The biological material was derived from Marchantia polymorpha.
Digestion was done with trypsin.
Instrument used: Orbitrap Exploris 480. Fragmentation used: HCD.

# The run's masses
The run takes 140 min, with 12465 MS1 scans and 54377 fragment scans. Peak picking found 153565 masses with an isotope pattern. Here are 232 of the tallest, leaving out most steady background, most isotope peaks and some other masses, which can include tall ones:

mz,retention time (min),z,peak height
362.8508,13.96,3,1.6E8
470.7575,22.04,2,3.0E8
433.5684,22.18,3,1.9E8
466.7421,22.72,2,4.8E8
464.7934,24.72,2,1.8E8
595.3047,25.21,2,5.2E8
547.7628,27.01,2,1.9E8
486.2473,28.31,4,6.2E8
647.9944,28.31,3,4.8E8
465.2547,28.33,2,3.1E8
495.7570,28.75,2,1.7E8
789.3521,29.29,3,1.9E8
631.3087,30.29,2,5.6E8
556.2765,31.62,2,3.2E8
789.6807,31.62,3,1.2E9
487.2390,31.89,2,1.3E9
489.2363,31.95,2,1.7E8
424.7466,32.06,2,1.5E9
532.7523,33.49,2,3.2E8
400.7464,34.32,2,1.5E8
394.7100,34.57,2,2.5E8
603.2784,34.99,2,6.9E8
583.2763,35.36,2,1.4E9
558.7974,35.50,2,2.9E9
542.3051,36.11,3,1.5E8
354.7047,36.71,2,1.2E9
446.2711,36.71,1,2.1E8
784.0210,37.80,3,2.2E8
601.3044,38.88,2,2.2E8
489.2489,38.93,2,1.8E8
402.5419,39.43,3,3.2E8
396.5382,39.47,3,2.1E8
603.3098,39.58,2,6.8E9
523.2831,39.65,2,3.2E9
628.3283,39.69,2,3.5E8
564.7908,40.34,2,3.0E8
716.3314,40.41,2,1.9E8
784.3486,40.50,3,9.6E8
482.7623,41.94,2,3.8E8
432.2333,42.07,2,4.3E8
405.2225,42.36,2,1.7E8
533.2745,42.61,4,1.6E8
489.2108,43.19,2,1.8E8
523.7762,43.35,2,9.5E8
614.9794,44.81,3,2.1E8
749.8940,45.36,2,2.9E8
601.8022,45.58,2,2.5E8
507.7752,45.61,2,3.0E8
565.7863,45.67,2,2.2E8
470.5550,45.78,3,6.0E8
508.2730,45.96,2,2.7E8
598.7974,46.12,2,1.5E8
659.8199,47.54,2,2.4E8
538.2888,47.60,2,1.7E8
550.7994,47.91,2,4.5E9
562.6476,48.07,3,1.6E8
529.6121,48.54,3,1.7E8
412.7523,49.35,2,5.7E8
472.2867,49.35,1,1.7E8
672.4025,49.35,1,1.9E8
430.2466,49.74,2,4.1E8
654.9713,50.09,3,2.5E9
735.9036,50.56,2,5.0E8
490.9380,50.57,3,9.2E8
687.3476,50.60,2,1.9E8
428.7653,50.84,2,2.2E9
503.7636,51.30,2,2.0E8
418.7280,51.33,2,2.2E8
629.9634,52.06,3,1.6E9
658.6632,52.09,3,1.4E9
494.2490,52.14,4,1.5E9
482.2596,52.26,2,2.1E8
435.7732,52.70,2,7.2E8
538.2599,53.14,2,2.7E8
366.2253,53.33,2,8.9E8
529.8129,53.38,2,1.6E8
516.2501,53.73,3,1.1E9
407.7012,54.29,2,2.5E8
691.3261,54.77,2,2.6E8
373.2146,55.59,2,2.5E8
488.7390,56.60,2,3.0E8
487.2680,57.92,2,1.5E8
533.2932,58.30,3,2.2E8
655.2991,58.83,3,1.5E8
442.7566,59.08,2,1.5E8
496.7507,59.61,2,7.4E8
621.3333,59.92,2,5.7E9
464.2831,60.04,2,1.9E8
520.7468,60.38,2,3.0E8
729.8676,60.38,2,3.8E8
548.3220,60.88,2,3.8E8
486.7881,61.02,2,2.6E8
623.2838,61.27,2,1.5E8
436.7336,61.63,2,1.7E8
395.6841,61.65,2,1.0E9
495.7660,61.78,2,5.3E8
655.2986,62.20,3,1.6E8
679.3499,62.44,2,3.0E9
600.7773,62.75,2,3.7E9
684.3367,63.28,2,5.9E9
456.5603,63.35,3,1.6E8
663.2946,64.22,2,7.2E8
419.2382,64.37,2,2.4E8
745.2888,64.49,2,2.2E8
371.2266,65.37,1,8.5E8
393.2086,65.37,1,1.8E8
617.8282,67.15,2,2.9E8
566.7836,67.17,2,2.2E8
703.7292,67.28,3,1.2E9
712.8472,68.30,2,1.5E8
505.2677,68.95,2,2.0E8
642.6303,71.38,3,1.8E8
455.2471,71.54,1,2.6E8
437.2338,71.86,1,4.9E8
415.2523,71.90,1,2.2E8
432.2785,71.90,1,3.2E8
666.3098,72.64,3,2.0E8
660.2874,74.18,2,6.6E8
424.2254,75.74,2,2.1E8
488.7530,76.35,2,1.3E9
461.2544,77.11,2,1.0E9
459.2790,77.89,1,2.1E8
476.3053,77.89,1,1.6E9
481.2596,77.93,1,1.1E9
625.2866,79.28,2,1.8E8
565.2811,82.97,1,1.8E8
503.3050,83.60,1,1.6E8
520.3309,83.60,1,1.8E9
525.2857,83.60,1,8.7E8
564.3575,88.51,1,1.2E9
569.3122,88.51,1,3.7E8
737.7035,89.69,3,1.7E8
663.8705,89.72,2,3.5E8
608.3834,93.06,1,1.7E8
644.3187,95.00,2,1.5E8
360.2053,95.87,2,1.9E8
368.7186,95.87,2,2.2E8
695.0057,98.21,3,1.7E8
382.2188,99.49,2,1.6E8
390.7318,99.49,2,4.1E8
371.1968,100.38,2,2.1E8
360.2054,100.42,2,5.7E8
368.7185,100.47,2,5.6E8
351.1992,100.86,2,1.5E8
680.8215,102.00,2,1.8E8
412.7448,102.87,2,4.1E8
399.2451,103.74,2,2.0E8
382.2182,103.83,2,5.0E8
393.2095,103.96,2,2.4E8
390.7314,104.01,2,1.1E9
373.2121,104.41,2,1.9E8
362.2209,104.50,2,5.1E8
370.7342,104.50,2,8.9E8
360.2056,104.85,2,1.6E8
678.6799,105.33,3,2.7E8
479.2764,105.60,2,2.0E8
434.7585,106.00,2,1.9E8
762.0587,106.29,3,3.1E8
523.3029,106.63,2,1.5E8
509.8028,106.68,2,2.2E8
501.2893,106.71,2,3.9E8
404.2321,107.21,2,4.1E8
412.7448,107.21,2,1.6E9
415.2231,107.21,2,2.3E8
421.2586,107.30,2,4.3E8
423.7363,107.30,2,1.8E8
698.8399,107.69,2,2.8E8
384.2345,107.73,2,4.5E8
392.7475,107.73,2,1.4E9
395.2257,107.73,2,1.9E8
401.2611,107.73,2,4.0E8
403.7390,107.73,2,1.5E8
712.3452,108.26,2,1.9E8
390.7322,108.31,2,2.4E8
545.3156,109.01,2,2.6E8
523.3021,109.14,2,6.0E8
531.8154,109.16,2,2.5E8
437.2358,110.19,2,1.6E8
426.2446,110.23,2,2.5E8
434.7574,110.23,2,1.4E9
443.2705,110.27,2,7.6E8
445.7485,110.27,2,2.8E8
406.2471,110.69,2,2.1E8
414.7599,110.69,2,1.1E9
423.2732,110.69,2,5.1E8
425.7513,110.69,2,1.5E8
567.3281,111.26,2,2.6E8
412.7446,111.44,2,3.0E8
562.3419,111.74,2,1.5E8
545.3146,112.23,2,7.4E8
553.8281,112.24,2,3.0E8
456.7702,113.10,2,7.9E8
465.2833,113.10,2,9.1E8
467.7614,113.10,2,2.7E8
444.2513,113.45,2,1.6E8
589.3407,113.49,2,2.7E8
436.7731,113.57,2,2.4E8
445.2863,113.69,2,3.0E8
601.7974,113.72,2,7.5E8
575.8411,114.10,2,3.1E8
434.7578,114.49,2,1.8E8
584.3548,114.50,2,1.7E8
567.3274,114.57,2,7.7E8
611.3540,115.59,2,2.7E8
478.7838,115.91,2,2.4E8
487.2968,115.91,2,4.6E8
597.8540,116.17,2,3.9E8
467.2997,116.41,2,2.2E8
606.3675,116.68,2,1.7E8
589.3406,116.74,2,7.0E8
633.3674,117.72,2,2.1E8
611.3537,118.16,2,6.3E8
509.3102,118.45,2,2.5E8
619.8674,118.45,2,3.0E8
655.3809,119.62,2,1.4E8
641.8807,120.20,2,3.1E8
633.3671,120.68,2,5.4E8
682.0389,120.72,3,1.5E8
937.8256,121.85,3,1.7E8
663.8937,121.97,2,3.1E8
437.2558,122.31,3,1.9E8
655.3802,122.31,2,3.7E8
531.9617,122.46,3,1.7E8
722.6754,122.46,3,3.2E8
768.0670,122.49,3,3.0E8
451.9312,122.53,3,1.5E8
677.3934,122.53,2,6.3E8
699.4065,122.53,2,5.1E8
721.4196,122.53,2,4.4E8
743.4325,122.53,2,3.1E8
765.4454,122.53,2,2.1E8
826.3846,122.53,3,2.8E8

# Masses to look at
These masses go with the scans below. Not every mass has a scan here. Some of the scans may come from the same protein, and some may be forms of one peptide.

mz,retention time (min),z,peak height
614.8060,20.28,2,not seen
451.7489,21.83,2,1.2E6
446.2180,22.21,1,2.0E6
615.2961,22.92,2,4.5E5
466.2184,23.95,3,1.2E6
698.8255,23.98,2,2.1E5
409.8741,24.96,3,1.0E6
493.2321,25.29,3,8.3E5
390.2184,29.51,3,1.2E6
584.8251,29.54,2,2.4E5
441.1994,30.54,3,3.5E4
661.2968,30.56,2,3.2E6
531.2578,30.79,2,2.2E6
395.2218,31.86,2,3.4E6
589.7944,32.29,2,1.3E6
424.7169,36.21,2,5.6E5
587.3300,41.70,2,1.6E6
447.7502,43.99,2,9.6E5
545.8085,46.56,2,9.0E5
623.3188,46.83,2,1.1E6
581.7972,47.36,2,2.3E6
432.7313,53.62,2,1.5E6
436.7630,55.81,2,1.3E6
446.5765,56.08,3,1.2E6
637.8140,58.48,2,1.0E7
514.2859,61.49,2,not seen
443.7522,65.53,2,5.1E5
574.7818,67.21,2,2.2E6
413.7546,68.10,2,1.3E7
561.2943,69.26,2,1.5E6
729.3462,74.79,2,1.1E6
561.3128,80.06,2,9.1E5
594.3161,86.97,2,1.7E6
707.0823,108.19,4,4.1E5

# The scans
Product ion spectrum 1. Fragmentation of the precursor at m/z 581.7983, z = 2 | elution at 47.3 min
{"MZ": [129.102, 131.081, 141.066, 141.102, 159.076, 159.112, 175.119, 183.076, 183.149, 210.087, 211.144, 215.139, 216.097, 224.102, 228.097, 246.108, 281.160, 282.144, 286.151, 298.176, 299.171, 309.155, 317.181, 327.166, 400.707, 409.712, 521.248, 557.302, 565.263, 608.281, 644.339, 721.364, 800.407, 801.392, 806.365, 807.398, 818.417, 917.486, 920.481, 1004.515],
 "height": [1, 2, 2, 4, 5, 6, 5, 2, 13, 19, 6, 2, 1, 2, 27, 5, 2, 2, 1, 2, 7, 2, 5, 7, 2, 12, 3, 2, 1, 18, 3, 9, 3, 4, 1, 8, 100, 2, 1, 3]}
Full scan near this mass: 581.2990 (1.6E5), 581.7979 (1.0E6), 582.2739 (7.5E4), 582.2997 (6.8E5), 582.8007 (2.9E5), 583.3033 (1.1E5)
Peak labels:
175.119 → y1 +R
521.248 → y4 +SMQ
608.281 → y5 +S
721.364 → y6 +L
818.417 → y7 +P
409.712 → y7 2+
917.486 → y8 +V
1004.515 → y9 +S
159.076 → b2 +AS
246.108 → b3 +S
286.151 → y2-NH3
800.407 → y7-H2O
801.392 → y7-NH3
400.707 → y7-H2O 2+
141.066 → b2-H2O
228.097 → b3-H2O
327.166 → b4-H2O
131.081 → a2
183.149 → internal-PL-CO
211.144 → internal-PL
298.176 → internal-PLS
Top candidate: ASSVPLSSMQR (99%)
From: Uncharacterized protein (Mp_6g02820, A0AAF6BMW8)

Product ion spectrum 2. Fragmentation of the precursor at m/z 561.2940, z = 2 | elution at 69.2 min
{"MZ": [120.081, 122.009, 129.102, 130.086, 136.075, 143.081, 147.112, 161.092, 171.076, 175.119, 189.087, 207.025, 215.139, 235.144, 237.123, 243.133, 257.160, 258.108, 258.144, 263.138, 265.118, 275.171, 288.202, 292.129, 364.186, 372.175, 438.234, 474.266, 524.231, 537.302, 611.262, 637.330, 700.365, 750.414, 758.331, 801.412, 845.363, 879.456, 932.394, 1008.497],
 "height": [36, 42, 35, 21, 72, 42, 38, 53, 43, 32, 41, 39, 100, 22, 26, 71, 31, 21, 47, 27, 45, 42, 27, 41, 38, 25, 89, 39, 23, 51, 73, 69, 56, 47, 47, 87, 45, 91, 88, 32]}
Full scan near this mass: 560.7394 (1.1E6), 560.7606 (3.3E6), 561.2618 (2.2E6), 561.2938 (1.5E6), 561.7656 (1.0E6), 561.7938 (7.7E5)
Peak labels:
175.119 → y1 +R
288.202 → y2 +I
474.266 → y4 +GE
637.330 → y5 +Y
750.414 → y6 +L
879.456 → y7 +E
1008.497 → y8 +E
243.133 → b2 +LE
372.175 → b3 +E
215.139 → a2
136.075 → Y immonium
Top candidate: LEELYGEIR (99%)
From: UBA domain-containing protein (Mp_5g12800, A0AAF6BHQ9)
Another precursor seems to contribute: C[Methylthio]GLTYVYQK (2+), giving y1 147.112, b2 207.025, y2 275.171, y3 438.234, y4 537.302, y5 700.365, y6 801.412

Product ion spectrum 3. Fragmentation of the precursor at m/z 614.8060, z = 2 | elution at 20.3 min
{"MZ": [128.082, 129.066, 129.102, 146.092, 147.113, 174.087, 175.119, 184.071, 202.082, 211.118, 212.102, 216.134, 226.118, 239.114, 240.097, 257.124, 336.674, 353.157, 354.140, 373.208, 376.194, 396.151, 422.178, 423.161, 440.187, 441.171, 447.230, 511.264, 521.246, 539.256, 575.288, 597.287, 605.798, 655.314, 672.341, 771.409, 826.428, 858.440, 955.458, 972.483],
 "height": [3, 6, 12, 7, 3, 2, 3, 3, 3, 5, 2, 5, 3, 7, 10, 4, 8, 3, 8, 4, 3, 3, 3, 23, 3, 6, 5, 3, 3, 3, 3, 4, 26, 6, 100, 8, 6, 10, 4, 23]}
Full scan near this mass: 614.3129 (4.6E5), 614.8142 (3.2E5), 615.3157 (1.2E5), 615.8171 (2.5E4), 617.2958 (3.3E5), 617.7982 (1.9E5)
Peak labels:
175.119 → y1 +R
376.194 → y3 +NS
447.230 → y4 +A
575.288 → y5 +Q
672.341 → y6 +P
336.674 → y6 2+
771.409 → y7 +V
858.440 → y8 +S
972.483 → y9 +N
257.124 → b2 +QQ
655.314 → y6-NH3
955.458 → y9-NH3
239.114 → b2-H2O
240.097 → b2-NH3
353.157 → b3-H2O
354.140 → b3-NH3
440.187 → b4-H2O
441.171 → b4-NH3
539.256 → b5-H2O
605.798 → prec-H2O 2+
174.087 → internal-NS-CO
184.071 → internal-NS-H2O
202.082 → internal-NS
226.118 → internal-PQ
Top candidate: QQNSVPQANSR (99%)
From: Secretory carrier-associated membrane protein (MARPO_0055s0011, A0A2R6WV43)

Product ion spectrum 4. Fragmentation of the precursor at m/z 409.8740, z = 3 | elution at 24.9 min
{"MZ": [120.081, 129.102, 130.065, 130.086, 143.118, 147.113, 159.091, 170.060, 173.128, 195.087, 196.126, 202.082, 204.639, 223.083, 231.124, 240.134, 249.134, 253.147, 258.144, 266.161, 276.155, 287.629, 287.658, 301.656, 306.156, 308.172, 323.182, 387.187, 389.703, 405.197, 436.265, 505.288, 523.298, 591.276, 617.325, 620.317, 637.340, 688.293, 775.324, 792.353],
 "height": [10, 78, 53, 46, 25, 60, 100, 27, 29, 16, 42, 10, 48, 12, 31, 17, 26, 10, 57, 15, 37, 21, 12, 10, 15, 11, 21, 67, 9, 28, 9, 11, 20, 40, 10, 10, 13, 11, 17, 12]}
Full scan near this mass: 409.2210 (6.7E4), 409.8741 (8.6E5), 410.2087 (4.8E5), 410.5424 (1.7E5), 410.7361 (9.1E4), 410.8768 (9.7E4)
Peak labels:
147.113 → y1 +K
276.155 → y2 +E
405.197 → y3 +E
591.276 → y4 +W
792.353 → y6 +SN
266.161 → b2 +KH
323.182 → b3 +G
436.265 → b4 +I
523.298 → b5 +S
637.340 → b6 +N
129.102 → y1-H2O
130.086 → y1-NH3
258.144 → y2-H2O
387.187 → y3-H2O
287.629 → y4-NH3 2+
688.293 → y5-NH3
775.324 → y6-NH3
249.134 → b2-NH3
306.156 → b3-NH3
505.288 → b5-H2O
253.147 → b5-H2O 2+
620.317 → b6-NH3
195.087 → internal-HG
202.082 → internal-SN
308.172 → internal-HGI
159.091 → W immonium
Top candidate: KHGISNWEEK (99%)
From: Uncharacterized protein (Mp_6g02820, A0AAF6BMW8)

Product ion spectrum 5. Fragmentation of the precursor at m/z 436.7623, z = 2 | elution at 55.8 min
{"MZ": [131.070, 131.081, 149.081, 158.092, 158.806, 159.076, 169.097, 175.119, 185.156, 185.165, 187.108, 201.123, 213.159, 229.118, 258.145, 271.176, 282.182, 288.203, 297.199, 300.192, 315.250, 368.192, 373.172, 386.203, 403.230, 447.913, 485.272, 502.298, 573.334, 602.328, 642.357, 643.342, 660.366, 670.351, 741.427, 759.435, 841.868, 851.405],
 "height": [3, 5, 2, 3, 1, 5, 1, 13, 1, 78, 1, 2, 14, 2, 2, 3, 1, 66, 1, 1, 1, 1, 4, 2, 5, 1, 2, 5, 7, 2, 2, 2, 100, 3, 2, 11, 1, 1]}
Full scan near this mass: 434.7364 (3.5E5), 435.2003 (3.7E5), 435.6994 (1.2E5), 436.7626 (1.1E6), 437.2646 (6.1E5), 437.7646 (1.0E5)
Peak labels:
175.119 → y1 +R
288.203 → y2 +L
403.230 → y3 +D
502.298 → y4 +V
573.334 → y5 +A
660.366 → y6 +S
759.435 → y7 +V
213.159 → b2 +LV
300.192 → b3 +S
158.092 → y1-NH3
271.176 → y2-NH3
386.203 → y3-NH3
485.272 → y4-NH3
642.357 → y6-H2O
643.342 → y6-NH3
741.427 → y7-H2O
282.182 → b3-H2O
185.165 → a2
131.081 → internal-SA-CO
159.076 → internal-SA
169.097 → internal-VS-H2O
187.108 → internal-VS
201.123 → internal-DL-CO
229.118 → internal-DL
258.145 → internal-VSA
373.172 → internal-SAVD
Top candidate: LVSAVDLR (99%)
From: Uncharacterized protein (Mp_6g02820, A0AAF6BMW8)

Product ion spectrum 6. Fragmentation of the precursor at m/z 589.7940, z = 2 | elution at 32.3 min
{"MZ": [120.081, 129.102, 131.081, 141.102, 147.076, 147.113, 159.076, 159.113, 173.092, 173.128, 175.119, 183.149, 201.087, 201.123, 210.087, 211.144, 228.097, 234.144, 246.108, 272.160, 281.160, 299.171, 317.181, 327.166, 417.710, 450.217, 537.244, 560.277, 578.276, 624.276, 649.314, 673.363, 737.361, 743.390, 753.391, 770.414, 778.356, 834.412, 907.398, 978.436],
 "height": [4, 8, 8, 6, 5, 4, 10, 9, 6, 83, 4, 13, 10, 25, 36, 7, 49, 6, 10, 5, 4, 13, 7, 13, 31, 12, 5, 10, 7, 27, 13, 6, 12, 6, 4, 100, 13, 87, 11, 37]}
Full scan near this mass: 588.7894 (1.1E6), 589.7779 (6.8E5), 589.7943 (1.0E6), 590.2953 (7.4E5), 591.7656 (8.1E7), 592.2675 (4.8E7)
Compared with scan 1, this peptide measures about 15.99 Da heavier. Recurring here: that scan's b2, b3 and y1. Moved by the same mass, divided by the ion's charge: that scan's y4 to 537.244, y5 to 624.276, y6 to 737.361, y7 to 834.412, y7 2+ to 417.710.
Peak labels:
175.119 → y1 +R
537.244 → y4 +SM[Oxidation]Q
624.276 → y5 +S
737.361 → y6 +L
834.412 → y7 +P
417.710 → y7 2+
159.076 → b2 +AS
246.108 → b3 +S
560.277 → y5-CH4SO
673.363 → y6-CH4SO
770.414 → y7-CH4SO
228.097 → b3-H2O
327.166 → b4-H2O
131.081 → a2
Top candidate: ASSVPLSSM[Oxidation]QR (99%)
From: Uncharacterized protein (Mp_6g02820, A0AAF6BMW8)
Another precursor seems to contribute: SIAEEAQSESK (2+), giving y1 147.113, b2 201.123, y2 234.144, b3 272.160, y4 450.217, y5 578.276, y6 649.314, y7 778.356, y8 907.398, y9 978.436

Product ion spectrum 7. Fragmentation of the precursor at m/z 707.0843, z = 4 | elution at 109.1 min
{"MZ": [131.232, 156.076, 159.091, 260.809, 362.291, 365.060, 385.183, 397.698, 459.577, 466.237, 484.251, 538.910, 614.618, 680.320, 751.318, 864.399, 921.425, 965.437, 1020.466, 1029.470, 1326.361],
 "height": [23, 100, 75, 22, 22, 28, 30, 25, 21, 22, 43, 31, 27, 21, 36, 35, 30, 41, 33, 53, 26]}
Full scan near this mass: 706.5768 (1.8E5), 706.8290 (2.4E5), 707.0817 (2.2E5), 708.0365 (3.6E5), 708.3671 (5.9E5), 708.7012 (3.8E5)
Peak labels: none
Top candidate: unidentified

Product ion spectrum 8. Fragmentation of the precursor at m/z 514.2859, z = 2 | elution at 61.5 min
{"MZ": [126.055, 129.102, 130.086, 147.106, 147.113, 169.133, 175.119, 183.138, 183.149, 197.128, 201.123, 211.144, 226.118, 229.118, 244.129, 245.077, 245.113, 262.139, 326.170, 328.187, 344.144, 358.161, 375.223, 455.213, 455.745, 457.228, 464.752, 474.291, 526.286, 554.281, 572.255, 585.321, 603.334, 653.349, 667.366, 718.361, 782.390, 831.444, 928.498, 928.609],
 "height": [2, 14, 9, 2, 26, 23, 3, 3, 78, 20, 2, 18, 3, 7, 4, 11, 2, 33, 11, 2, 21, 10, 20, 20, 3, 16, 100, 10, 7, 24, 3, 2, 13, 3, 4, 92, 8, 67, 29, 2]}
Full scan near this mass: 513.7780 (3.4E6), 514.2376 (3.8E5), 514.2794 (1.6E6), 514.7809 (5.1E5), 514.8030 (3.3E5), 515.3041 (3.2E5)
Peak labels:
147.113 → y1 +K
262.139 → y2 +D
375.223 → y3 +I
474.291 → y4 +V
603.334 → y5 +E
718.361 → y6 +D
831.444 → y7 +I
928.498 → y8 +P
464.752 → y8 2+
197.128 → b2 +VP
554.281 → b5 +IDE
653.349 → b6 +V
129.102 → y1-H2O
130.086 → y1-NH3
244.129 → y2-H2O
245.113 → y2-NH3
585.321 → y5-H2O
455.745 → y8-H2O 2+
169.133 → a2
526.286 → a5
183.149 → internal-PI-CO
201.123 → internal-ID-CO
211.144 → internal-PI
229.118 → internal-ID
245.077 → internal-DE
326.170 → internal-PID
328.187 → internal-VID
344.144 → internal-DEV
358.161 → internal-IDE
455.213 → internal-PIDE
457.228 → internal-IDEV
667.366 → internal-PIDEVI
Top candidate: VPIDEVIDK (99%)
From: UBA domain-containing protein (Mp_5g12800, A0AAF6BHQ9)

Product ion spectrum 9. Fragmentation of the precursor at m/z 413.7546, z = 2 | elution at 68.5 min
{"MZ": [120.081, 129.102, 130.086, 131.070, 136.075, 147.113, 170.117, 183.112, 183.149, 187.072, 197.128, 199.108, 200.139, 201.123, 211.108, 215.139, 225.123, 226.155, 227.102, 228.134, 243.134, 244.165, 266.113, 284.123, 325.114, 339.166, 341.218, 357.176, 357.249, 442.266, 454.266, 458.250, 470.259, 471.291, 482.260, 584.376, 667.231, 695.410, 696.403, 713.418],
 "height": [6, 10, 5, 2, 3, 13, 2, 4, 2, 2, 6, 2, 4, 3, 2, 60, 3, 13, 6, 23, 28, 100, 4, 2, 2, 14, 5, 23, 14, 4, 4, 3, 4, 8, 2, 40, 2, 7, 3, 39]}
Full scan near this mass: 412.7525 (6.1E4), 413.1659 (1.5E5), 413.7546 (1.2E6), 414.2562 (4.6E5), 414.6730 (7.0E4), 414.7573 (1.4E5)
Peak labels:
147.113 → y1 +K
357.249 → y3 +PI
471.291 → y4 +N
584.376 → y5 +L
243.134 → b2 +EI
470.259 → b4 +LN
129.102 → y1-H2O
130.086 → y1-NH3
454.266 → y4-NH3
225.123 → b2-H2O
215.139 → a2
442.266 → a4
341.218 → internal-ILN
Top candidate: EILNPIK (45%); alternatively IELNPIK (20%)
From: Glycosyltransferase (AXG93_1403s1010, A0A176VGQ3), if the peptide is right

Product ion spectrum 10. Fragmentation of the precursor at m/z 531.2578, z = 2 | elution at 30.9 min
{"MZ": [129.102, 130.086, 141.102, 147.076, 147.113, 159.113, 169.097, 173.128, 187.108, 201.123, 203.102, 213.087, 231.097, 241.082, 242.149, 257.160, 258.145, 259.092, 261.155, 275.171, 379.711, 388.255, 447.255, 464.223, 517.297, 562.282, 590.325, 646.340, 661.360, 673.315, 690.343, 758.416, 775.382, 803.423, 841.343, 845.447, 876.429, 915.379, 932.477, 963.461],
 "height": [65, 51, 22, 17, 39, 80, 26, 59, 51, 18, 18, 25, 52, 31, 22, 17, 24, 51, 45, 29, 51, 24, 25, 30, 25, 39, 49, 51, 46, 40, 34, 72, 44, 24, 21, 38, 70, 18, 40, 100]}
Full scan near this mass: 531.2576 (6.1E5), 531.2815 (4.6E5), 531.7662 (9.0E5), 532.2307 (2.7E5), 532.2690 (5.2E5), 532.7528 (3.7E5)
Peak labels:
147.113 → y1 +K
261.155 → y2 +N
447.255 → y4 +SV
562.282 → y5 +D
690.343 → y6 +Q
803.423 → y7 +I
259.092 → b2 +EE
129.102 → y1-H2O
130.086 → y1-NH3
673.315 → y6-NH3
241.082 → b2-H2O
231.097 → a2
Top candidate: EEIQDSVNK (99%)
From: t-SNARE coiled-coil homology domain-containing protein (AXG93_4625s1030, A0A176VTC6)

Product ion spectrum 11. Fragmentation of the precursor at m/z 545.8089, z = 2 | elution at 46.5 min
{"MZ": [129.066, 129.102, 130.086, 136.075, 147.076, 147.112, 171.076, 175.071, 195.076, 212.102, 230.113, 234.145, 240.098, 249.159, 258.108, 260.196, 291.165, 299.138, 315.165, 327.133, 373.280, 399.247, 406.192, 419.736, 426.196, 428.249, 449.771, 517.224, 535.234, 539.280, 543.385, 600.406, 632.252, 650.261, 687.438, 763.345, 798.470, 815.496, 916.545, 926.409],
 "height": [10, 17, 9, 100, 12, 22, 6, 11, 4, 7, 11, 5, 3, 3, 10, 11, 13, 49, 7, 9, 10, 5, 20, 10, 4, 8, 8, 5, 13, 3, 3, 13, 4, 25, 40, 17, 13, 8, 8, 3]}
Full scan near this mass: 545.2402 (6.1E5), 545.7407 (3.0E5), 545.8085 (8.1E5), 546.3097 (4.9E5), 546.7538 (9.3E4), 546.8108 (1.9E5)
Peak labels:
147.112 → y1 +K
260.196 → y2 +L
373.280 → y3 +L
543.385 → y5 +GI
600.406 → y6 +G
687.438 → y7 +S
815.496 → y8 +Q
916.545 → y9 +T
175.071 → b2 +SS
129.102 → y1-H2O
130.086 → y1-NH3
798.470 → y8-NH3
399.247 → y8-H2O 2+
449.771 → y9-H2O 2+
258.108 → b3-H2O
147.076 → a2
315.165 → internal-SGGI
Top candidate: SSTQSGGILLK (99%)
From: Uncharacterized protein (Mp_6g02820, A0AAF6BMW8)

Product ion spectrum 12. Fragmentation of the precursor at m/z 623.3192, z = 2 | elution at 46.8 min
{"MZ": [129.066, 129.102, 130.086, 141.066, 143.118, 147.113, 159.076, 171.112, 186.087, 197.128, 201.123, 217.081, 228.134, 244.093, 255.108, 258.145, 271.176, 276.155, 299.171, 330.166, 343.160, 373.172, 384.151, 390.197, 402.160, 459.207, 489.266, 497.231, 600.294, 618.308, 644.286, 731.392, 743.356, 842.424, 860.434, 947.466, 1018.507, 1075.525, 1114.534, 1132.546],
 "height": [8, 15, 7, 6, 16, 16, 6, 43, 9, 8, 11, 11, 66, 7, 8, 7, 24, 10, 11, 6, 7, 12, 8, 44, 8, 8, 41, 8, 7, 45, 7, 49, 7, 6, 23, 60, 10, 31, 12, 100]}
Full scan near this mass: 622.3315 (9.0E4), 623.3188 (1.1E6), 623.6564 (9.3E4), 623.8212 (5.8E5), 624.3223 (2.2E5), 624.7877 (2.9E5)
Peak labels:
147.113 → y1 +K
276.155 → y2 +E
390.197 → y3 +N
489.266 → y4 +V
618.308 → y5 +E
731.392 → y6 +I
860.434 → y7 +E
947.466 → y8 +S
1018.507 → y9 +A
1075.525 → y10 +G
1132.546 → y11 +G
171.112 → b2 +IG
228.134 → b3 +G
299.171 → b4 +A
129.102 → y1-H2O
130.086 → y1-NH3
258.145 → y2-H2O
373.172 → y3-NH3
600.294 → y5-H2O
842.424 → y7-H2O
1114.534 → y11-H2O
497.231 → b6-H2O
143.118 → a2
271.176 → a4
129.066 → internal-GA
141.066 → internal-AS-H2O
159.076 → internal-AS
186.087 → internal-GGA
217.081 → internal-SE
244.093 → internal-NE
330.166 → internal-SEI
343.160 → internal-EVN
459.207 → internal-SEIE
Top candidate: IGGASEIEVNEK (99%)
From: Uncharacterized protein (AXG93_2619s1100, A0A176VMT4)

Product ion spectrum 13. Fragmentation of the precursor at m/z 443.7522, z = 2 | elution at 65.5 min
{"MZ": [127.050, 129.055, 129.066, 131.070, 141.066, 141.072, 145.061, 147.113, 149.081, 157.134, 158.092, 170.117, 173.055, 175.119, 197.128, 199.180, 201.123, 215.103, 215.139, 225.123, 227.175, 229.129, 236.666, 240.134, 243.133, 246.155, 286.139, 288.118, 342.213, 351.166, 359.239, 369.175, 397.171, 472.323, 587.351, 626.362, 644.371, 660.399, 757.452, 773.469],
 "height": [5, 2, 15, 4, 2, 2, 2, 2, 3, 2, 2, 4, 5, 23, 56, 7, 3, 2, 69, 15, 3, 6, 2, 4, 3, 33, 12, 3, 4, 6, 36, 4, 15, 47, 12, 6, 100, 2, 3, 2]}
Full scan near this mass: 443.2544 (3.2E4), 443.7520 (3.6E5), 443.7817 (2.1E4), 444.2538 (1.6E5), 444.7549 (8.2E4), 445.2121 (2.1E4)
Peak labels:
175.119 → y1 +R
246.155 → y2 +A
359.239 → y3 +I
472.323 → y4 +L
236.666 → y4 2+
587.351 → y5 +D
644.371 → y6 +G
757.452 → y7 +I
243.133 → b2 +EI
158.092 → y1-NH3
229.129 → y2-NH3
342.213 → y3-NH3
626.362 → y6-H2O
225.123 → b2-H2O
397.171 → b4-H2O
215.139 → a2
145.061 → internal-GD-CO
173.055 → internal-GD
199.180 → internal-LI-CO
227.175 → internal-LI
286.139 → internal-IGD
Top candidate: EIGDLIAR (99%)
From: Uncharacterized protein (AXG93_2619s1100, A0A176VMT4)

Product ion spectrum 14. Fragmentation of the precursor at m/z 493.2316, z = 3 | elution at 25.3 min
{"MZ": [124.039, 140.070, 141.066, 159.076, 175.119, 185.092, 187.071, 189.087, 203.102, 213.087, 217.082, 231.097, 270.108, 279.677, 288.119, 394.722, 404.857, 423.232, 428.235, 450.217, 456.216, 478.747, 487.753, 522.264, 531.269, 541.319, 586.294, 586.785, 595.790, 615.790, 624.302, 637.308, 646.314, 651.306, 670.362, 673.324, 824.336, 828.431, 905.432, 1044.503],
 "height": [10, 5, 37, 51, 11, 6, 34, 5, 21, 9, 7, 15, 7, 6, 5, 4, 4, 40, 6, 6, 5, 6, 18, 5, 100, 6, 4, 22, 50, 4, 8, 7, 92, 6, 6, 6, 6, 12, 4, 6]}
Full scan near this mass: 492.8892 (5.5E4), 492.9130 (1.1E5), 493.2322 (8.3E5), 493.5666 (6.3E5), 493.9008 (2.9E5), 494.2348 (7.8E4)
Peak labels:
175.119 → y1 +R
279.677 → y4 2+ +LNR
394.722 → y6 2+ +TE
423.232 → y7 2+ +G
487.753 → y8 2+ +E
531.269 → y9 2+ +S
595.790 → y10 2+ +E
646.314 → y11 2+ +T
187.071 → b2 +GE
288.119 → b3 +T
428.235 → y3-NH3
541.319 → y4-NH3
670.362 → y5-NH3
828.431 → y7-NH3
478.747 → y8-H2O 2+
1044.503 → y9-NH3
522.264 → y9-H2O 2+
586.785 → y10-H2O 2+
637.308 → y11-H2O 2+
270.108 → b3-H2O
159.076 → a2
189.087 → internal-ES-CO
203.102 → internal-ET-CO
213.087 → internal-ET-H2O
217.082 → internal-ES
231.097 → internal-ET
Top candidate: GETESEGTELNRR (99%)
From: Uncharacterized protein (Mp_6g02820, A0AAF6BMW8)

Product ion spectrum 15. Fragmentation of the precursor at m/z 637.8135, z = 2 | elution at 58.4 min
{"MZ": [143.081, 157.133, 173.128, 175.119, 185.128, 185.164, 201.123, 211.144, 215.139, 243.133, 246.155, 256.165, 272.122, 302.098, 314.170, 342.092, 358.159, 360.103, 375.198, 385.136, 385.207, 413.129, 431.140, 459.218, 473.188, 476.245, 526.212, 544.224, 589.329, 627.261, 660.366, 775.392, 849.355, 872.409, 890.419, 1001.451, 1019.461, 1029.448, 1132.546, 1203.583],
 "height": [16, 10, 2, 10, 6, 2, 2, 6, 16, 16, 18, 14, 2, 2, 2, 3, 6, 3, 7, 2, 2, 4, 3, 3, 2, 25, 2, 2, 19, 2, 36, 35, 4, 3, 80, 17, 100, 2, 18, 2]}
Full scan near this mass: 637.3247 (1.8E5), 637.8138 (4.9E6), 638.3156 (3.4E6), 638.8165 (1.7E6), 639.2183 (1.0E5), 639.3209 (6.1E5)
Peak labels:
175.119 → y1 +R
890.419 → y8
1019.461 → y9 +E
1132.546 → y10 +I
1203.583 → y11 +A
143.081 → b2 +AA
256.165 → b3 +I
385.207 → b4 +E
1001.451 → y9-H2O
157.133 → internal-AI-CO
185.128 → internal-AI
215.139 → internal-IE-CO
243.133 → internal-IE
272.122 → internal-SPS
314.170 → internal-AIE
358.159 → internal-EDL
Top candidate: AAIESPSSEDLR (98%)
From: Uncharacterized protein (AXG93_1028s1020, A0A176WA52)

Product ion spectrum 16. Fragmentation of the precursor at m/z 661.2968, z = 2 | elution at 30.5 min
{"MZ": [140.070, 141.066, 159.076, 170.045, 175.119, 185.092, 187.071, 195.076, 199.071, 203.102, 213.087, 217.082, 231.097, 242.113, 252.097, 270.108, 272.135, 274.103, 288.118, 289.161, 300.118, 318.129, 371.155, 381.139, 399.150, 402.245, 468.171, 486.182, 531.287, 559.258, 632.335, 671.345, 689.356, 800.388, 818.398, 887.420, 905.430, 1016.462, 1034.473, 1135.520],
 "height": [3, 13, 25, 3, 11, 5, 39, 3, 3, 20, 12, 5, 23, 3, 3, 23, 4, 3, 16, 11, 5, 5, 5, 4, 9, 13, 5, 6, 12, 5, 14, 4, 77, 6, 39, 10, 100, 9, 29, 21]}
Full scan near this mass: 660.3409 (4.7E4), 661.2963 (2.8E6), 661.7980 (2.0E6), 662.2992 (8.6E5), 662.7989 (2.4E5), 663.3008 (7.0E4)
Relative to scan 14, the neutral mass is about 156.09 Da lighter. Shared peaks include scan 14's b2, b3 and y1.
Peak labels:
175.119 → y1 +R
289.161 → y2 +N
402.245 → y3 +L
531.287 → y4 +E
632.335 → y5 +T
689.356 → y6 +G
818.398 → y7 +E
905.430 → y8 +S
1034.473 → y9 +E
1135.520 → y10 +T
187.071 → b2 +GE
288.118 → b3 +T
272.135 → y2-NH3
671.345 → y6-H2O
800.388 → y7-H2O
887.420 → y8-H2O
1016.462 → y9-H2O
559.258 → y10-H2O 2+
270.108 → b3-H2O
399.150 → b4-H2O
486.182 → b5-H2O
159.076 → a2
199.071 → internal-ES-H2O
203.102 → internal-ET-CO
213.087 → internal-ET-H2O
217.082 → internal-ES
231.097 → internal-ET
274.103 → internal-SEG
300.118 → internal-TES-H2O
318.129 → internal-TES
Top candidate: GETESEGTELNR (99%)
From: Uncharacterized protein (Mp_6g02820, A0AAF6BMW8)

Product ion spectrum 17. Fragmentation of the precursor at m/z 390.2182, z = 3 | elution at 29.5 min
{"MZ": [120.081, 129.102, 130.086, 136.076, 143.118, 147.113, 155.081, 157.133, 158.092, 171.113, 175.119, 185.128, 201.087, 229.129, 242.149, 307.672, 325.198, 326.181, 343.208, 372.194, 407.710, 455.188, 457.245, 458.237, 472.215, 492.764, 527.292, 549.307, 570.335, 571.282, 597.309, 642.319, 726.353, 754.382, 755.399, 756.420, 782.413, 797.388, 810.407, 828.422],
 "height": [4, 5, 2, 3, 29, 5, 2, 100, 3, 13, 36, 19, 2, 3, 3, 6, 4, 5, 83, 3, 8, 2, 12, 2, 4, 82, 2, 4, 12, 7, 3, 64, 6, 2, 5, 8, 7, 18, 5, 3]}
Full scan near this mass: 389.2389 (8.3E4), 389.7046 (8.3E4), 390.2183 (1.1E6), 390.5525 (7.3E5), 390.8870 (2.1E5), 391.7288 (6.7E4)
Peak labels:
175.119 → y1 +R
343.208 → y3 +PA
458.237 → y4 +D
307.672 → y5 2+ +R
372.194 → y6 2+ +E
407.710 → y7 2+ +A
457.245 → y8 2+ +V
492.764 → y9 2+ +A
549.307 → y10 2+ +I
185.128 → b2 +AI
158.092 → y1-NH3
229.129 → y2-NH3
325.198 → y3-H2O
326.181 → y3-NH3
597.309 → y5-NH3
726.353 → y6-NH3
797.388 → y7-NH3
157.133 → a2
143.118 → internal-AV-CO
171.113 → internal-AV
201.087 → internal-AE
242.149 → internal-AVA
472.215 → internal-AERD
Top candidate: AIAVAERDPAR (99%)
From: t-SNARE coiled-coil homology domain-containing protein (AXG93_4625s1030, A0A176VTC6)

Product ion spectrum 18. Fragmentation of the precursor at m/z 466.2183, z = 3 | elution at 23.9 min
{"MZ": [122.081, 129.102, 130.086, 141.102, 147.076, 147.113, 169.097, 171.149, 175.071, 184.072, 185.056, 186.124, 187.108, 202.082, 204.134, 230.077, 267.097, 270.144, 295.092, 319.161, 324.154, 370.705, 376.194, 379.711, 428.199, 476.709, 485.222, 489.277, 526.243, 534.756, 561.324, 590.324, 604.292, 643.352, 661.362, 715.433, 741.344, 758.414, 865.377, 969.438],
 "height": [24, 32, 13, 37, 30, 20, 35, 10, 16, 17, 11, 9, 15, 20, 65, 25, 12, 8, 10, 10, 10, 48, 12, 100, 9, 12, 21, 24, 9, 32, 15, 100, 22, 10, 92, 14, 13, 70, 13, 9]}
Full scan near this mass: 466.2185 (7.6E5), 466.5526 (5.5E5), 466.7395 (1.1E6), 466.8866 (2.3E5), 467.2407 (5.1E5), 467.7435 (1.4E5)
Peak labels:
147.113 → y1 +K
204.134 → y2 +G
319.161 → y3 +D
604.292 → y6 +GEV
428.199 → y8 2+ +NH
969.438 → y9 +N
485.222 → y9 2+
534.756 → y10 2+ +V
230.077 → b2 +ND
129.102 → y1-H2O
130.086 → y1-NH3
186.124 → y2-H2O
187.108 → y2-NH3
476.709 → y9-NH3 2+
526.243 → y10-NH3 2+
202.082 → a2
Top candidate: NDVVNNHGEVDGK (99%)
From: UBA domain-containing protein (Mp_5g12800, A0AAF6BHQ9)

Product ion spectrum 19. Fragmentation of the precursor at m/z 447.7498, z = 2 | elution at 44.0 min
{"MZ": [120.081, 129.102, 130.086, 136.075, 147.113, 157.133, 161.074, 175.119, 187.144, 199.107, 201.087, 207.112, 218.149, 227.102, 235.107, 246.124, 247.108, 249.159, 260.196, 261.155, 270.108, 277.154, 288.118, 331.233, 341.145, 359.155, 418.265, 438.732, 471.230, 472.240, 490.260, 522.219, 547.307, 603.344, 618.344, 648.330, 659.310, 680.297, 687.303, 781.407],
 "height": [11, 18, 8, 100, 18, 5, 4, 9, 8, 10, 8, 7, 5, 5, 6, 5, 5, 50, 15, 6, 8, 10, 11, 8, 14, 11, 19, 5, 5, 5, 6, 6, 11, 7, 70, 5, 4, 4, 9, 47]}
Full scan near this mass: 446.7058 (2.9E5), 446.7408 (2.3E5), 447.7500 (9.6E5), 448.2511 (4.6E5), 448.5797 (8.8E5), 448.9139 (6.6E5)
Peak labels:
147.113 → y1 +K
260.196 → y2 +L
331.233 → y3 +A
418.265 → y4 +S
547.307 → y5 +E
618.344 → y6 +A
781.407 → y7 +Y
277.154 → b2 +IY
129.102 → y1-H2O
130.086 → y1-NH3
249.159 → a2
201.087 → internal-AE
207.112 → internal-YA-CO
235.107 → internal-YA
270.108 → internal-AES-H2O
288.118 → internal-AES
359.155 → internal-AESA
136.075 → Y immonium
Top candidate: IYAESALK (99%)
From: Uncharacterized protein (Mp_6g02820, A0AAF6BMW8)

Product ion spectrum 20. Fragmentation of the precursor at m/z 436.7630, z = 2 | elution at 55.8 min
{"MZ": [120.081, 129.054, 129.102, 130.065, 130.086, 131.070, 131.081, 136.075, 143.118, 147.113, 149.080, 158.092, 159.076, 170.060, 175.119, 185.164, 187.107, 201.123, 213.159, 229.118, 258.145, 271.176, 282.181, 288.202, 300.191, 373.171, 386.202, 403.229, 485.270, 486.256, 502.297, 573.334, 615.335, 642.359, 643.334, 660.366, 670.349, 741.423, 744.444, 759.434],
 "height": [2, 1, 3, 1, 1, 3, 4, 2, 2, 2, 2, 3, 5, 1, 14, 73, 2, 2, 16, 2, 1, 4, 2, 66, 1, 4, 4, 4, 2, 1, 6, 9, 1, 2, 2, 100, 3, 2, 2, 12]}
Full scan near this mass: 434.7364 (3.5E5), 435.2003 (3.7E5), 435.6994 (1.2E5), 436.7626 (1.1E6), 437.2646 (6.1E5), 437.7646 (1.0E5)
The same precursor as scan 5 and at about the same time. Recurring here: scan 5's b3, y1, y2, y3, y4, y5, y6 and y7.
Peak labels:
175.119 → y1 +R
288.202 → y2 +L
403.229 → y3 +D
502.297 → y4 +V
573.334 → y5 +A
660.366 → y6 +S
759.434 → y7 +V
213.159 → b2 +LV
300.191 → b3 +S
158.092 → y1-NH3
271.176 → y2-NH3
386.202 → y3-NH3
485.270 → y4-NH3
642.359 → y6-H2O
643.334 → y6-NH3
741.423 → y7-H2O
282.181 → b3-H2O
185.164 → a2
131.081 → internal-SA-CO
159.076 → internal-SA
187.107 → internal-VS
201.123 → internal-DL-CO
229.118 → internal-DL
258.145 → internal-VSA
373.171 → internal-SAVD
Top candidate: LVSAVDLR (99%)
From: Uncharacterized protein (Mp_6g02820, A0AAF6BMW8)

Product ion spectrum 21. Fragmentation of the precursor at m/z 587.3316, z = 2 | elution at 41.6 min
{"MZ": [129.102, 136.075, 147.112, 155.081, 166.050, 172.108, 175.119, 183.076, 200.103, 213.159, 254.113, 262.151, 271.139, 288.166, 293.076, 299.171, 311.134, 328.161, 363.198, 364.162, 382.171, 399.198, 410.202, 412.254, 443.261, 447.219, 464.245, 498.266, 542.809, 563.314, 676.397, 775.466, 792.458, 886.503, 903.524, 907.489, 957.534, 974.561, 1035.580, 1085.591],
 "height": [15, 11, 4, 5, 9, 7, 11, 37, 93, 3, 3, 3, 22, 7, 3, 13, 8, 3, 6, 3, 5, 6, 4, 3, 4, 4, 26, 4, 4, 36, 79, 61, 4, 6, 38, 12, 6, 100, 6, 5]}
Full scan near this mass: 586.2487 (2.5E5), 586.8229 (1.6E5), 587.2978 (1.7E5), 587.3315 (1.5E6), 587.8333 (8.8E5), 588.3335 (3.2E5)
Peak labels:
175.119 → y1 +R
262.151 → y2 +S
363.198 → y3 +T
464.245 → y4 +T
563.314 → y5 +V
676.397 → y6 +L
775.466 → y7 +V
903.524 → y8 +Q
974.561 → y9 +A
200.103 → b2 +AQ
271.139 → b3 +A
399.198 → b4 +Q
498.266 → b5 +V
447.219 → y4-NH3
886.503 → y8-NH3
443.261 → y8-H2O 2+
957.534 → y9-NH3
1085.591 → y10-NH3
542.809 → y10-H2O 2+
183.076 → b2-NH3
254.113 → b3-NH3
382.171 → b4-NH3
172.108 → a2
213.159 → internal-VL
299.171 → internal-AQV
328.161 → internal-QAQ
412.254 → internal-AQVL
Top candidate: AQAQVLVTTSR (99%)
From: Uncharacterized protein (Mp_6g02820, A0AAF6BMW8)

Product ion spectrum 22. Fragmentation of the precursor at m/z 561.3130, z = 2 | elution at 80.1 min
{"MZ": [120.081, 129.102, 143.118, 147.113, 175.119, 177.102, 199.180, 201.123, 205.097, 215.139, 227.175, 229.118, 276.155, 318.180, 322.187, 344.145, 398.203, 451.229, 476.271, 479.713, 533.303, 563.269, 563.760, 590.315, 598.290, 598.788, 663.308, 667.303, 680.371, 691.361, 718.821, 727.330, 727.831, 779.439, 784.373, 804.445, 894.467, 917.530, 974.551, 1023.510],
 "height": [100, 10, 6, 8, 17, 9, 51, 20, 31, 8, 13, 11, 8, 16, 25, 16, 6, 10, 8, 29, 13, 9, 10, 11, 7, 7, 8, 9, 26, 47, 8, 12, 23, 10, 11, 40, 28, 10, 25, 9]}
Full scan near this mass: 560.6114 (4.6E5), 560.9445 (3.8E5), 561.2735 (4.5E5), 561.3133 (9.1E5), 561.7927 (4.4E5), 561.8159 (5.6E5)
Peak labels:
147.113 → y1 +K
276.155 → y2 +E
476.271 → y4 +SL
590.315 → y5 +N
691.361 → y6 +T
804.445 → y7 +L
917.530 → y8 +L
974.551 → y9 +G
205.097 → b2 +FG
318.180 → b3 +L
129.102 → y1-H2O
177.102 → a2
199.180 → internal-LL-CO
201.123 → internal-SL
215.139 → internal-LT
227.175 → internal-LL
120.081 → F immonium
Top candidate: FGLLTNSLEK (99%)
From: Uncharacterized protein (Mp_6g02820, A0AAF6BMW8)

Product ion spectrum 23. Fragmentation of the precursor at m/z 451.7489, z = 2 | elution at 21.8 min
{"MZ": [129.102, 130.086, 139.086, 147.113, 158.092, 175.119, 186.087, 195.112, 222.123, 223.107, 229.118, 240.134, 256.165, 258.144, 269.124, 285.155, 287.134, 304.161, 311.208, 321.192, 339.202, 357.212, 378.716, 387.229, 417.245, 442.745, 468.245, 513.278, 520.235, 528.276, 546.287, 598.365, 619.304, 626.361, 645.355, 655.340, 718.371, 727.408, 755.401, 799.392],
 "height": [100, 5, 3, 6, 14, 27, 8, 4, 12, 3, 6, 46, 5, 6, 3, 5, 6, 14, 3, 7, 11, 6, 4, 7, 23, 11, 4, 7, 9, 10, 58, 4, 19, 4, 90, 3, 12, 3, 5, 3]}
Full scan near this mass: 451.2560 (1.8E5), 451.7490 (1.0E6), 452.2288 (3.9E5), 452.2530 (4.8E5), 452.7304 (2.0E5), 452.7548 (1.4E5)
Peak labels:
175.119 → y1 +R
304.161 → y2 +E
417.245 → y3 +I
546.287 → y4 +E
645.355 → y5 +V
387.229 → y6 2+ +K
258.144 → b2 +EK
357.212 → b3 +V
158.092 → y1-NH3
287.134 → y2-NH3
528.276 → y4-H2O
378.716 → y6-NH3 2+
240.134 → b2-H2O
339.202 → b3-H2O
468.245 → b4-H2O
442.745 → prec-H2O 2+
229.118 → internal-VE
Top candidate: EKVEIER (98%)
From: Uncharacterized protein (Mp_6g02820, A0AAF6BMW8)

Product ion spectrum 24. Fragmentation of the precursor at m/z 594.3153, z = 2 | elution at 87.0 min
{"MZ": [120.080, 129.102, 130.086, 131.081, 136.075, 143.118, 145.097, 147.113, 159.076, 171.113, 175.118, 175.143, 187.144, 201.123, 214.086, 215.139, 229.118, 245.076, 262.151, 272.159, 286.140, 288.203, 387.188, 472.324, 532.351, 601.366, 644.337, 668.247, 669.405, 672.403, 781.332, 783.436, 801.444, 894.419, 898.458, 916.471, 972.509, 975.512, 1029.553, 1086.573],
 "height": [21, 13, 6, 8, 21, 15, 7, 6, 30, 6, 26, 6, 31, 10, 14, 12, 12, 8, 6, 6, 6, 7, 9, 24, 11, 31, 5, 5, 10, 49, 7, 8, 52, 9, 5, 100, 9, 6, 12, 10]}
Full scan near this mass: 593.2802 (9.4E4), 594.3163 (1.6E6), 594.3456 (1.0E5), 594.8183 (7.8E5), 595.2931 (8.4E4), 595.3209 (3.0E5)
Peak labels:
175.118 → y1 +R
288.203 → y2 +I
472.324 → y4 +AL
601.366 → y5 +E
672.403 → y6 +A
801.444 → y7 +E
916.471 → y8 +D
1029.553 → y9 +L
1086.573 → y10 +G
159.076 → b2 +TG
272.159 → b3 +L
387.188 → b4 +D
783.436 → y7-H2O
898.458 → y8-H2O
131.081 → a2
143.118 → internal-GL-CO
171.113 → internal-GL
201.123 → internal-LD-CO
229.118 → internal-LD
245.076 → internal-DE
286.140 → internal-GLD
Top candidate: TGLDEAEALIR (99%)
From: Vesicle transport v-SNARE N-terminal domain-containing protein (Mp_1g12970, A0AAF6APK3)

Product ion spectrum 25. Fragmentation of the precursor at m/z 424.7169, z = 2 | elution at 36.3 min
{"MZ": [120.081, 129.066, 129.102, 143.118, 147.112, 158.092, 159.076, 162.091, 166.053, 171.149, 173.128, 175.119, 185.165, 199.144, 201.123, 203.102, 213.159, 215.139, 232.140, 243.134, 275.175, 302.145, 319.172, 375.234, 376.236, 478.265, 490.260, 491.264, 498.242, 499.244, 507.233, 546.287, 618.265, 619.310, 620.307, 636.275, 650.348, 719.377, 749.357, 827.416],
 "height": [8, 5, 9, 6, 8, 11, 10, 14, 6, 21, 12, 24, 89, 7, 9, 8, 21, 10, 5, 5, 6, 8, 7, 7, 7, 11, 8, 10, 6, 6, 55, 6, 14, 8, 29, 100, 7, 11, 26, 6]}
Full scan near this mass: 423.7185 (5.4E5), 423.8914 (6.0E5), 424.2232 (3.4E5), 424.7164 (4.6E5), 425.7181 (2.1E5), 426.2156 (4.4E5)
Peak labels:
175.119 → y1 +R
232.140 → y2 +G
319.172 → y3 +S
507.233 → y5 +GM
636.275 → y6 +E
749.357 → y7 +L
213.159 → b2 +VL
158.092 → y1-NH3
302.145 → y3-NH3
618.265 → y6-H2O
185.165 → a2
215.139 → internal-LE-CO
243.134 → internal-LE
Top candidate: VLEGMSGR (99%)
From: UBA domain-containing protein (Mp_5g12800, A0AAF6BHQ9)

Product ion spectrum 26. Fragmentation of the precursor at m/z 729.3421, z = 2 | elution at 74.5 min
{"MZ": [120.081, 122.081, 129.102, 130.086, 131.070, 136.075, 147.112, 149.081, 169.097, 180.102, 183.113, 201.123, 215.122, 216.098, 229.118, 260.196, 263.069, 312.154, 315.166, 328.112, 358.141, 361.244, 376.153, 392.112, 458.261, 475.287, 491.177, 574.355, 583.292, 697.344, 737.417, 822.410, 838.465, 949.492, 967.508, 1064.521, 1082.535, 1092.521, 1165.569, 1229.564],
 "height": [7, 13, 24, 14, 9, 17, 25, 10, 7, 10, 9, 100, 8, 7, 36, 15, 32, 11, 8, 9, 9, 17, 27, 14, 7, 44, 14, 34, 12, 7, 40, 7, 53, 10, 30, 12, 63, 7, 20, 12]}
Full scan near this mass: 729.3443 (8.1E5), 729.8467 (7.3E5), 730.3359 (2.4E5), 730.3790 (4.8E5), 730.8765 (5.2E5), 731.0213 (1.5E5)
Peak labels:
147.112 → y1 +K
260.196 → y2 +L
361.244 → y3 +T
475.287 → y4 +N
574.355 → y5 +V
737.417 → y6 +Y
838.465 → y7 +T
967.508 → y8 +E
1082.535 → y9 +D
1229.564 → y10 +M[Oxidation]
229.118 → b2 +DL
376.153 → b3 +M[Oxidation]
491.177 → b4 +D
129.102 → y1-H2O
130.086 → y1-NH3
458.261 → y4-NH3
949.492 → y8-H2O
1064.521 → y9-H2O
1165.569 → y10-CH4SO
312.154 → b3-CH4SO
358.141 → b3-H2O
201.123 → a2
697.344 → prec-CH4SO 2+
216.098 → internal-NT
263.069 → internal-M[Oxidation]D
315.166 → internal-VNT
392.112 → internal-M[Oxidation]DE
136.075 → Y immonium
Top candidate: DLM[Oxidation]DETYVNTLK (99%)
From: Uncharacterized protein (Mp_6g02820, A0AAF6BMW8)

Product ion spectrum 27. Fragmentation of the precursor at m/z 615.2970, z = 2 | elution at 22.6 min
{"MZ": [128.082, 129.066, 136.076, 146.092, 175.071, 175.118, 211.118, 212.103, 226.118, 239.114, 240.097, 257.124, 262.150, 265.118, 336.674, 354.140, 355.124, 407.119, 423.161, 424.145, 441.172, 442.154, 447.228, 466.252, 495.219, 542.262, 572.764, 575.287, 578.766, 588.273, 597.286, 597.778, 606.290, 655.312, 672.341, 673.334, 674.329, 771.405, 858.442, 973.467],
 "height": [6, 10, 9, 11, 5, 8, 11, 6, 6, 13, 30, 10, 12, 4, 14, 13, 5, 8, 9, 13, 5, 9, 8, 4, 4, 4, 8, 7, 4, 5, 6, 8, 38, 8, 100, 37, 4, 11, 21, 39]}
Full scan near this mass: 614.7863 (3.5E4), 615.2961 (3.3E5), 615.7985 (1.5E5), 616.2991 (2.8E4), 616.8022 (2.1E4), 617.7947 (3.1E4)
Compared with scan 3, this peptide measures about 0.98 Da heavier. Recurring here: scan 3's b2, y1, y4, y5, y6, y6 2+, y7 and y8. Moved by the same mass: scan 3's y9 to 973.467.
Peak labels:
175.118 → y1 +R
262.150 → y2 +S
447.228 → y4 +AN
575.287 → y5 +Q
672.341 → y6 +P
336.674 → y6 2+
771.405 → y7 +V
858.442 → y8 +S
973.467 → y9 +N[Deamidated]
257.124 → b2 +QQ
542.262 → y10-H2O 2+
239.114 → b2-H2O
240.097 → b2-NH3
354.140 → b3-H2O
355.124 → b3-NH3
441.172 → b4-H2O
442.154 → b4-NH3
606.290 → prec-H2O 2+
226.118 → internal-PQ
Top candidate: QQN[Deamidated]SVPQANSR (99%)
From: Secretory carrier-associated membrane protein (MARPO_0055s0011, A0A2R6WV43)

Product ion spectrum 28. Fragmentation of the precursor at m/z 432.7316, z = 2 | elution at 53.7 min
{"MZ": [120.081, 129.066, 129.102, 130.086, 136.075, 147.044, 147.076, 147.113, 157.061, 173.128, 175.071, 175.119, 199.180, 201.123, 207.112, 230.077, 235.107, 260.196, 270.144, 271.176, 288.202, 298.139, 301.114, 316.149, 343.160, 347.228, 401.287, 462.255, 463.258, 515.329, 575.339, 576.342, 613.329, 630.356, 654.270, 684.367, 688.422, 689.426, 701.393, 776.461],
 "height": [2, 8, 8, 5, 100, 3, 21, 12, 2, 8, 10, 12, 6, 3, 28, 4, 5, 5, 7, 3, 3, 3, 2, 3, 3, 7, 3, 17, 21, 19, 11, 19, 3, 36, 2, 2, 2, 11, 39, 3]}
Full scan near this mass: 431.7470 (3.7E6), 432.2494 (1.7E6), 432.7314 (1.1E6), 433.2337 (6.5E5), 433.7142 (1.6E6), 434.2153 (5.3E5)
Peak labels:
175.119 → y1 +R
288.202 → y2 +L
401.287 → y3 +L
515.329 → y4 +N
630.356 → y5 +D
701.393 → y6 +A
235.107 → b2 +YA
271.176 → y2-NH3
613.329 → y5-NH3
684.367 → y6-NH3
207.112 → a2
230.077 → internal-DN
301.114 → internal-ADN
343.160 → internal-DNL
136.075 → Y immonium
Top candidate: YADNLLR (99%)
From: UBA domain-containing protein (Mp_5g12800, A0AAF6BHQ9)

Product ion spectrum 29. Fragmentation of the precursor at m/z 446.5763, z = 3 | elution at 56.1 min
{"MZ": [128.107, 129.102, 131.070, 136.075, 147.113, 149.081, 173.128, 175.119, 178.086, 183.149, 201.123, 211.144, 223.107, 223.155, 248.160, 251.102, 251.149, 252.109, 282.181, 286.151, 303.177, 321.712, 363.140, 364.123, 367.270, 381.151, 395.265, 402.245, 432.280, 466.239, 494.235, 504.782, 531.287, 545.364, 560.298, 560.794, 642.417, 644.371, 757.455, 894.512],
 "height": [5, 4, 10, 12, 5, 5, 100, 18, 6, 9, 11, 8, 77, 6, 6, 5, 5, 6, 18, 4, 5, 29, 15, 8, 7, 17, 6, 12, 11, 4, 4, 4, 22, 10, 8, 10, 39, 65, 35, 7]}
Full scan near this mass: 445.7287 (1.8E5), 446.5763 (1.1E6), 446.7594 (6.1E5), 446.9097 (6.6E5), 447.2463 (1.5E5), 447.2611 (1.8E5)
Peak labels:
175.119 → y1 +R
303.177 → y2 +Q
402.245 → y3 +V
531.287 → y4 +E
644.371 → y5 +L
757.455 → y6 +I
894.512 → y7 +H
504.782 → y8 2+ +N
201.123 → b2 +SL
286.151 → y2-NH3
560.298 → y9-H2O 2+
560.794 → y9-NH3 2+
173.128 → a2
223.155 → internal-HI-CO
251.149 → internal-HI
252.109 → internal-NH
363.140 → internal-ENH-H2O
381.151 → internal-ENH
494.235 → internal-LENH
Top candidate: SLENHILEVQR (99%)
From: UBA domain-containing protein (Mp_5g12800, A0AAF6BHQ9)

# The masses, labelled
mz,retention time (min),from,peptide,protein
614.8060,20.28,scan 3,QQNSVPQANSR,Secretory carrier-associated membrane protein (A0A2R6WV43)
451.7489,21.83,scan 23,EKVEIER,Uncharacterized protein (A0AAF6BMW8)
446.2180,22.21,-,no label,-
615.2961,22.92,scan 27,QQN[Deamidated]SVPQANSR,Secretory carrier-associated membrane protein (A0A2R6WV43)
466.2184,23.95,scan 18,NDVVNNHGEVDGK,UBA domain-containing protein (A0AAF6BHQ9)
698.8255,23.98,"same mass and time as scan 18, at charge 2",NDVVNNHGEVDGK,UBA domain-containing protein (A0AAF6BHQ9)
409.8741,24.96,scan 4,KHGISNWEEK,Uncharacterized protein (A0AAF6BMW8)
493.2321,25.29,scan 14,GETESEGTELNRR,Uncharacterized protein (A0AAF6BMW8)
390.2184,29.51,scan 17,AIAVAERDPAR,t-SNARE coiled-coil homology domain-containing protein (A0A176VTC6)
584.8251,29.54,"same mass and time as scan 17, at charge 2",AIAVAERDPAR,t-SNARE coiled-coil homology domain-containing protein (A0A176VTC6)
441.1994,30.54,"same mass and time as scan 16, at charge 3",GETESEGTELNR,Uncharacterized protein (A0AAF6BMW8)
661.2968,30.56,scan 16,GETESEGTELNR,Uncharacterized protein (A0AAF6BMW8)
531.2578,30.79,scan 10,EEIQDSVNK,t-SNARE coiled-coil homology domain-containing protein (A0A176VTC6)
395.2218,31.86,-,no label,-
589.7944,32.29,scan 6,ASSVPLSSM[Oxidation]QR,Uncharacterized protein (A0AAF6BMW8)
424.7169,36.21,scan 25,VLEGMSGR,UBA domain-containing protein (A0AAF6BHQ9)
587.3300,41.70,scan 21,AQAQVLVTTSR,Uncharacterized protein (A0AAF6BMW8)
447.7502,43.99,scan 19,IYAESALK,Uncharacterized protein (A0AAF6BMW8)
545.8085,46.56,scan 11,SSTQSGGILLK,Uncharacterized protein (A0AAF6BMW8)
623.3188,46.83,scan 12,IGGASEIEVNEK,Uncharacterized protein (A0A176VMT4)
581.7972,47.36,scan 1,ASSVPLSSMQR,Uncharacterized protein (A0AAF6BMW8)
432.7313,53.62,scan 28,YADNLLR,UBA domain-containing protein (A0AAF6BHQ9)
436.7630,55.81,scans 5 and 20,LVSAVDLR,Uncharacterized protein (A0AAF6BMW8)
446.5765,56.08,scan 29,SLENHILEVQR,UBA domain-containing protein (A0AAF6BHQ9)
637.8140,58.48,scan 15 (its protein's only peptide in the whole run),AAIESPSSEDLR,Uncharacterized protein (A0A176WA52) (rests on one peptide)
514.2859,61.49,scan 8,VPIDEVIDK,UBA domain-containing protein (A0AAF6BHQ9)
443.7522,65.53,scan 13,EIGDLIAR,Uncharacterized protein (A0A176VMT4)
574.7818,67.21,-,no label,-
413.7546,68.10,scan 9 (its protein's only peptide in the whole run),EILNPIK (only a guess),"Glycosyltransferase (A0A176VGQ3), if the peptide is right (rests on one peptide)"
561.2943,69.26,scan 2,LEELYGEIR,UBA domain-containing protein (A0AAF6BHQ9)
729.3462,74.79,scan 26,DLM[Oxidation]DETYVNTLK,Uncharacterized protein (A0AAF6BMW8)
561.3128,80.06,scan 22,FGLLTNSLEK,Uncharacterized protein (A0AAF6BMW8)
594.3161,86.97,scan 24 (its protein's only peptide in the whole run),TGLDEAEALIR,Vesicle transport v-SNARE N-terminal domain-containing protein (A0AAF6APK3) (rests on one peptide)
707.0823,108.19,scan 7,no label,-

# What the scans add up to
- Scans 1, 4, 5, 6, 11, 14, 16, 19, 20, 21, 22, 23 and 26: 11 peptides of Uncharacterized protein (Mp_6g02820, A0AAF6BMW8). These scans cover residues 67-77, 82-91, 101-111, 127-143, 150-162, 183-190, 211-221, 247-254 and 761-772 of its 931 residues.
- Scans 2, 8, 18, 25, 28 and 29: 6 peptides of UBA domain-containing protein (Mp_5g12800, A0AAF6BHQ9). These scans cover residues 146-160, 171-192, 195-205 and 577-585 of its 635 residues.
- Scans 10 and 17: 2 peptides of t-SNARE coiled-coil homology domain-containing protein (AXG93_4625s1030, A0A176VTC6). These scans cover residues 12-20 and 63-73 of its 254 residues.
- Scans 12 and 13: 2 peptides of Uncharacterized protein (AXG93_2619s1100, A0A176VMT4). These scans cover residues 190-197 and 414-425 of its 600 residues.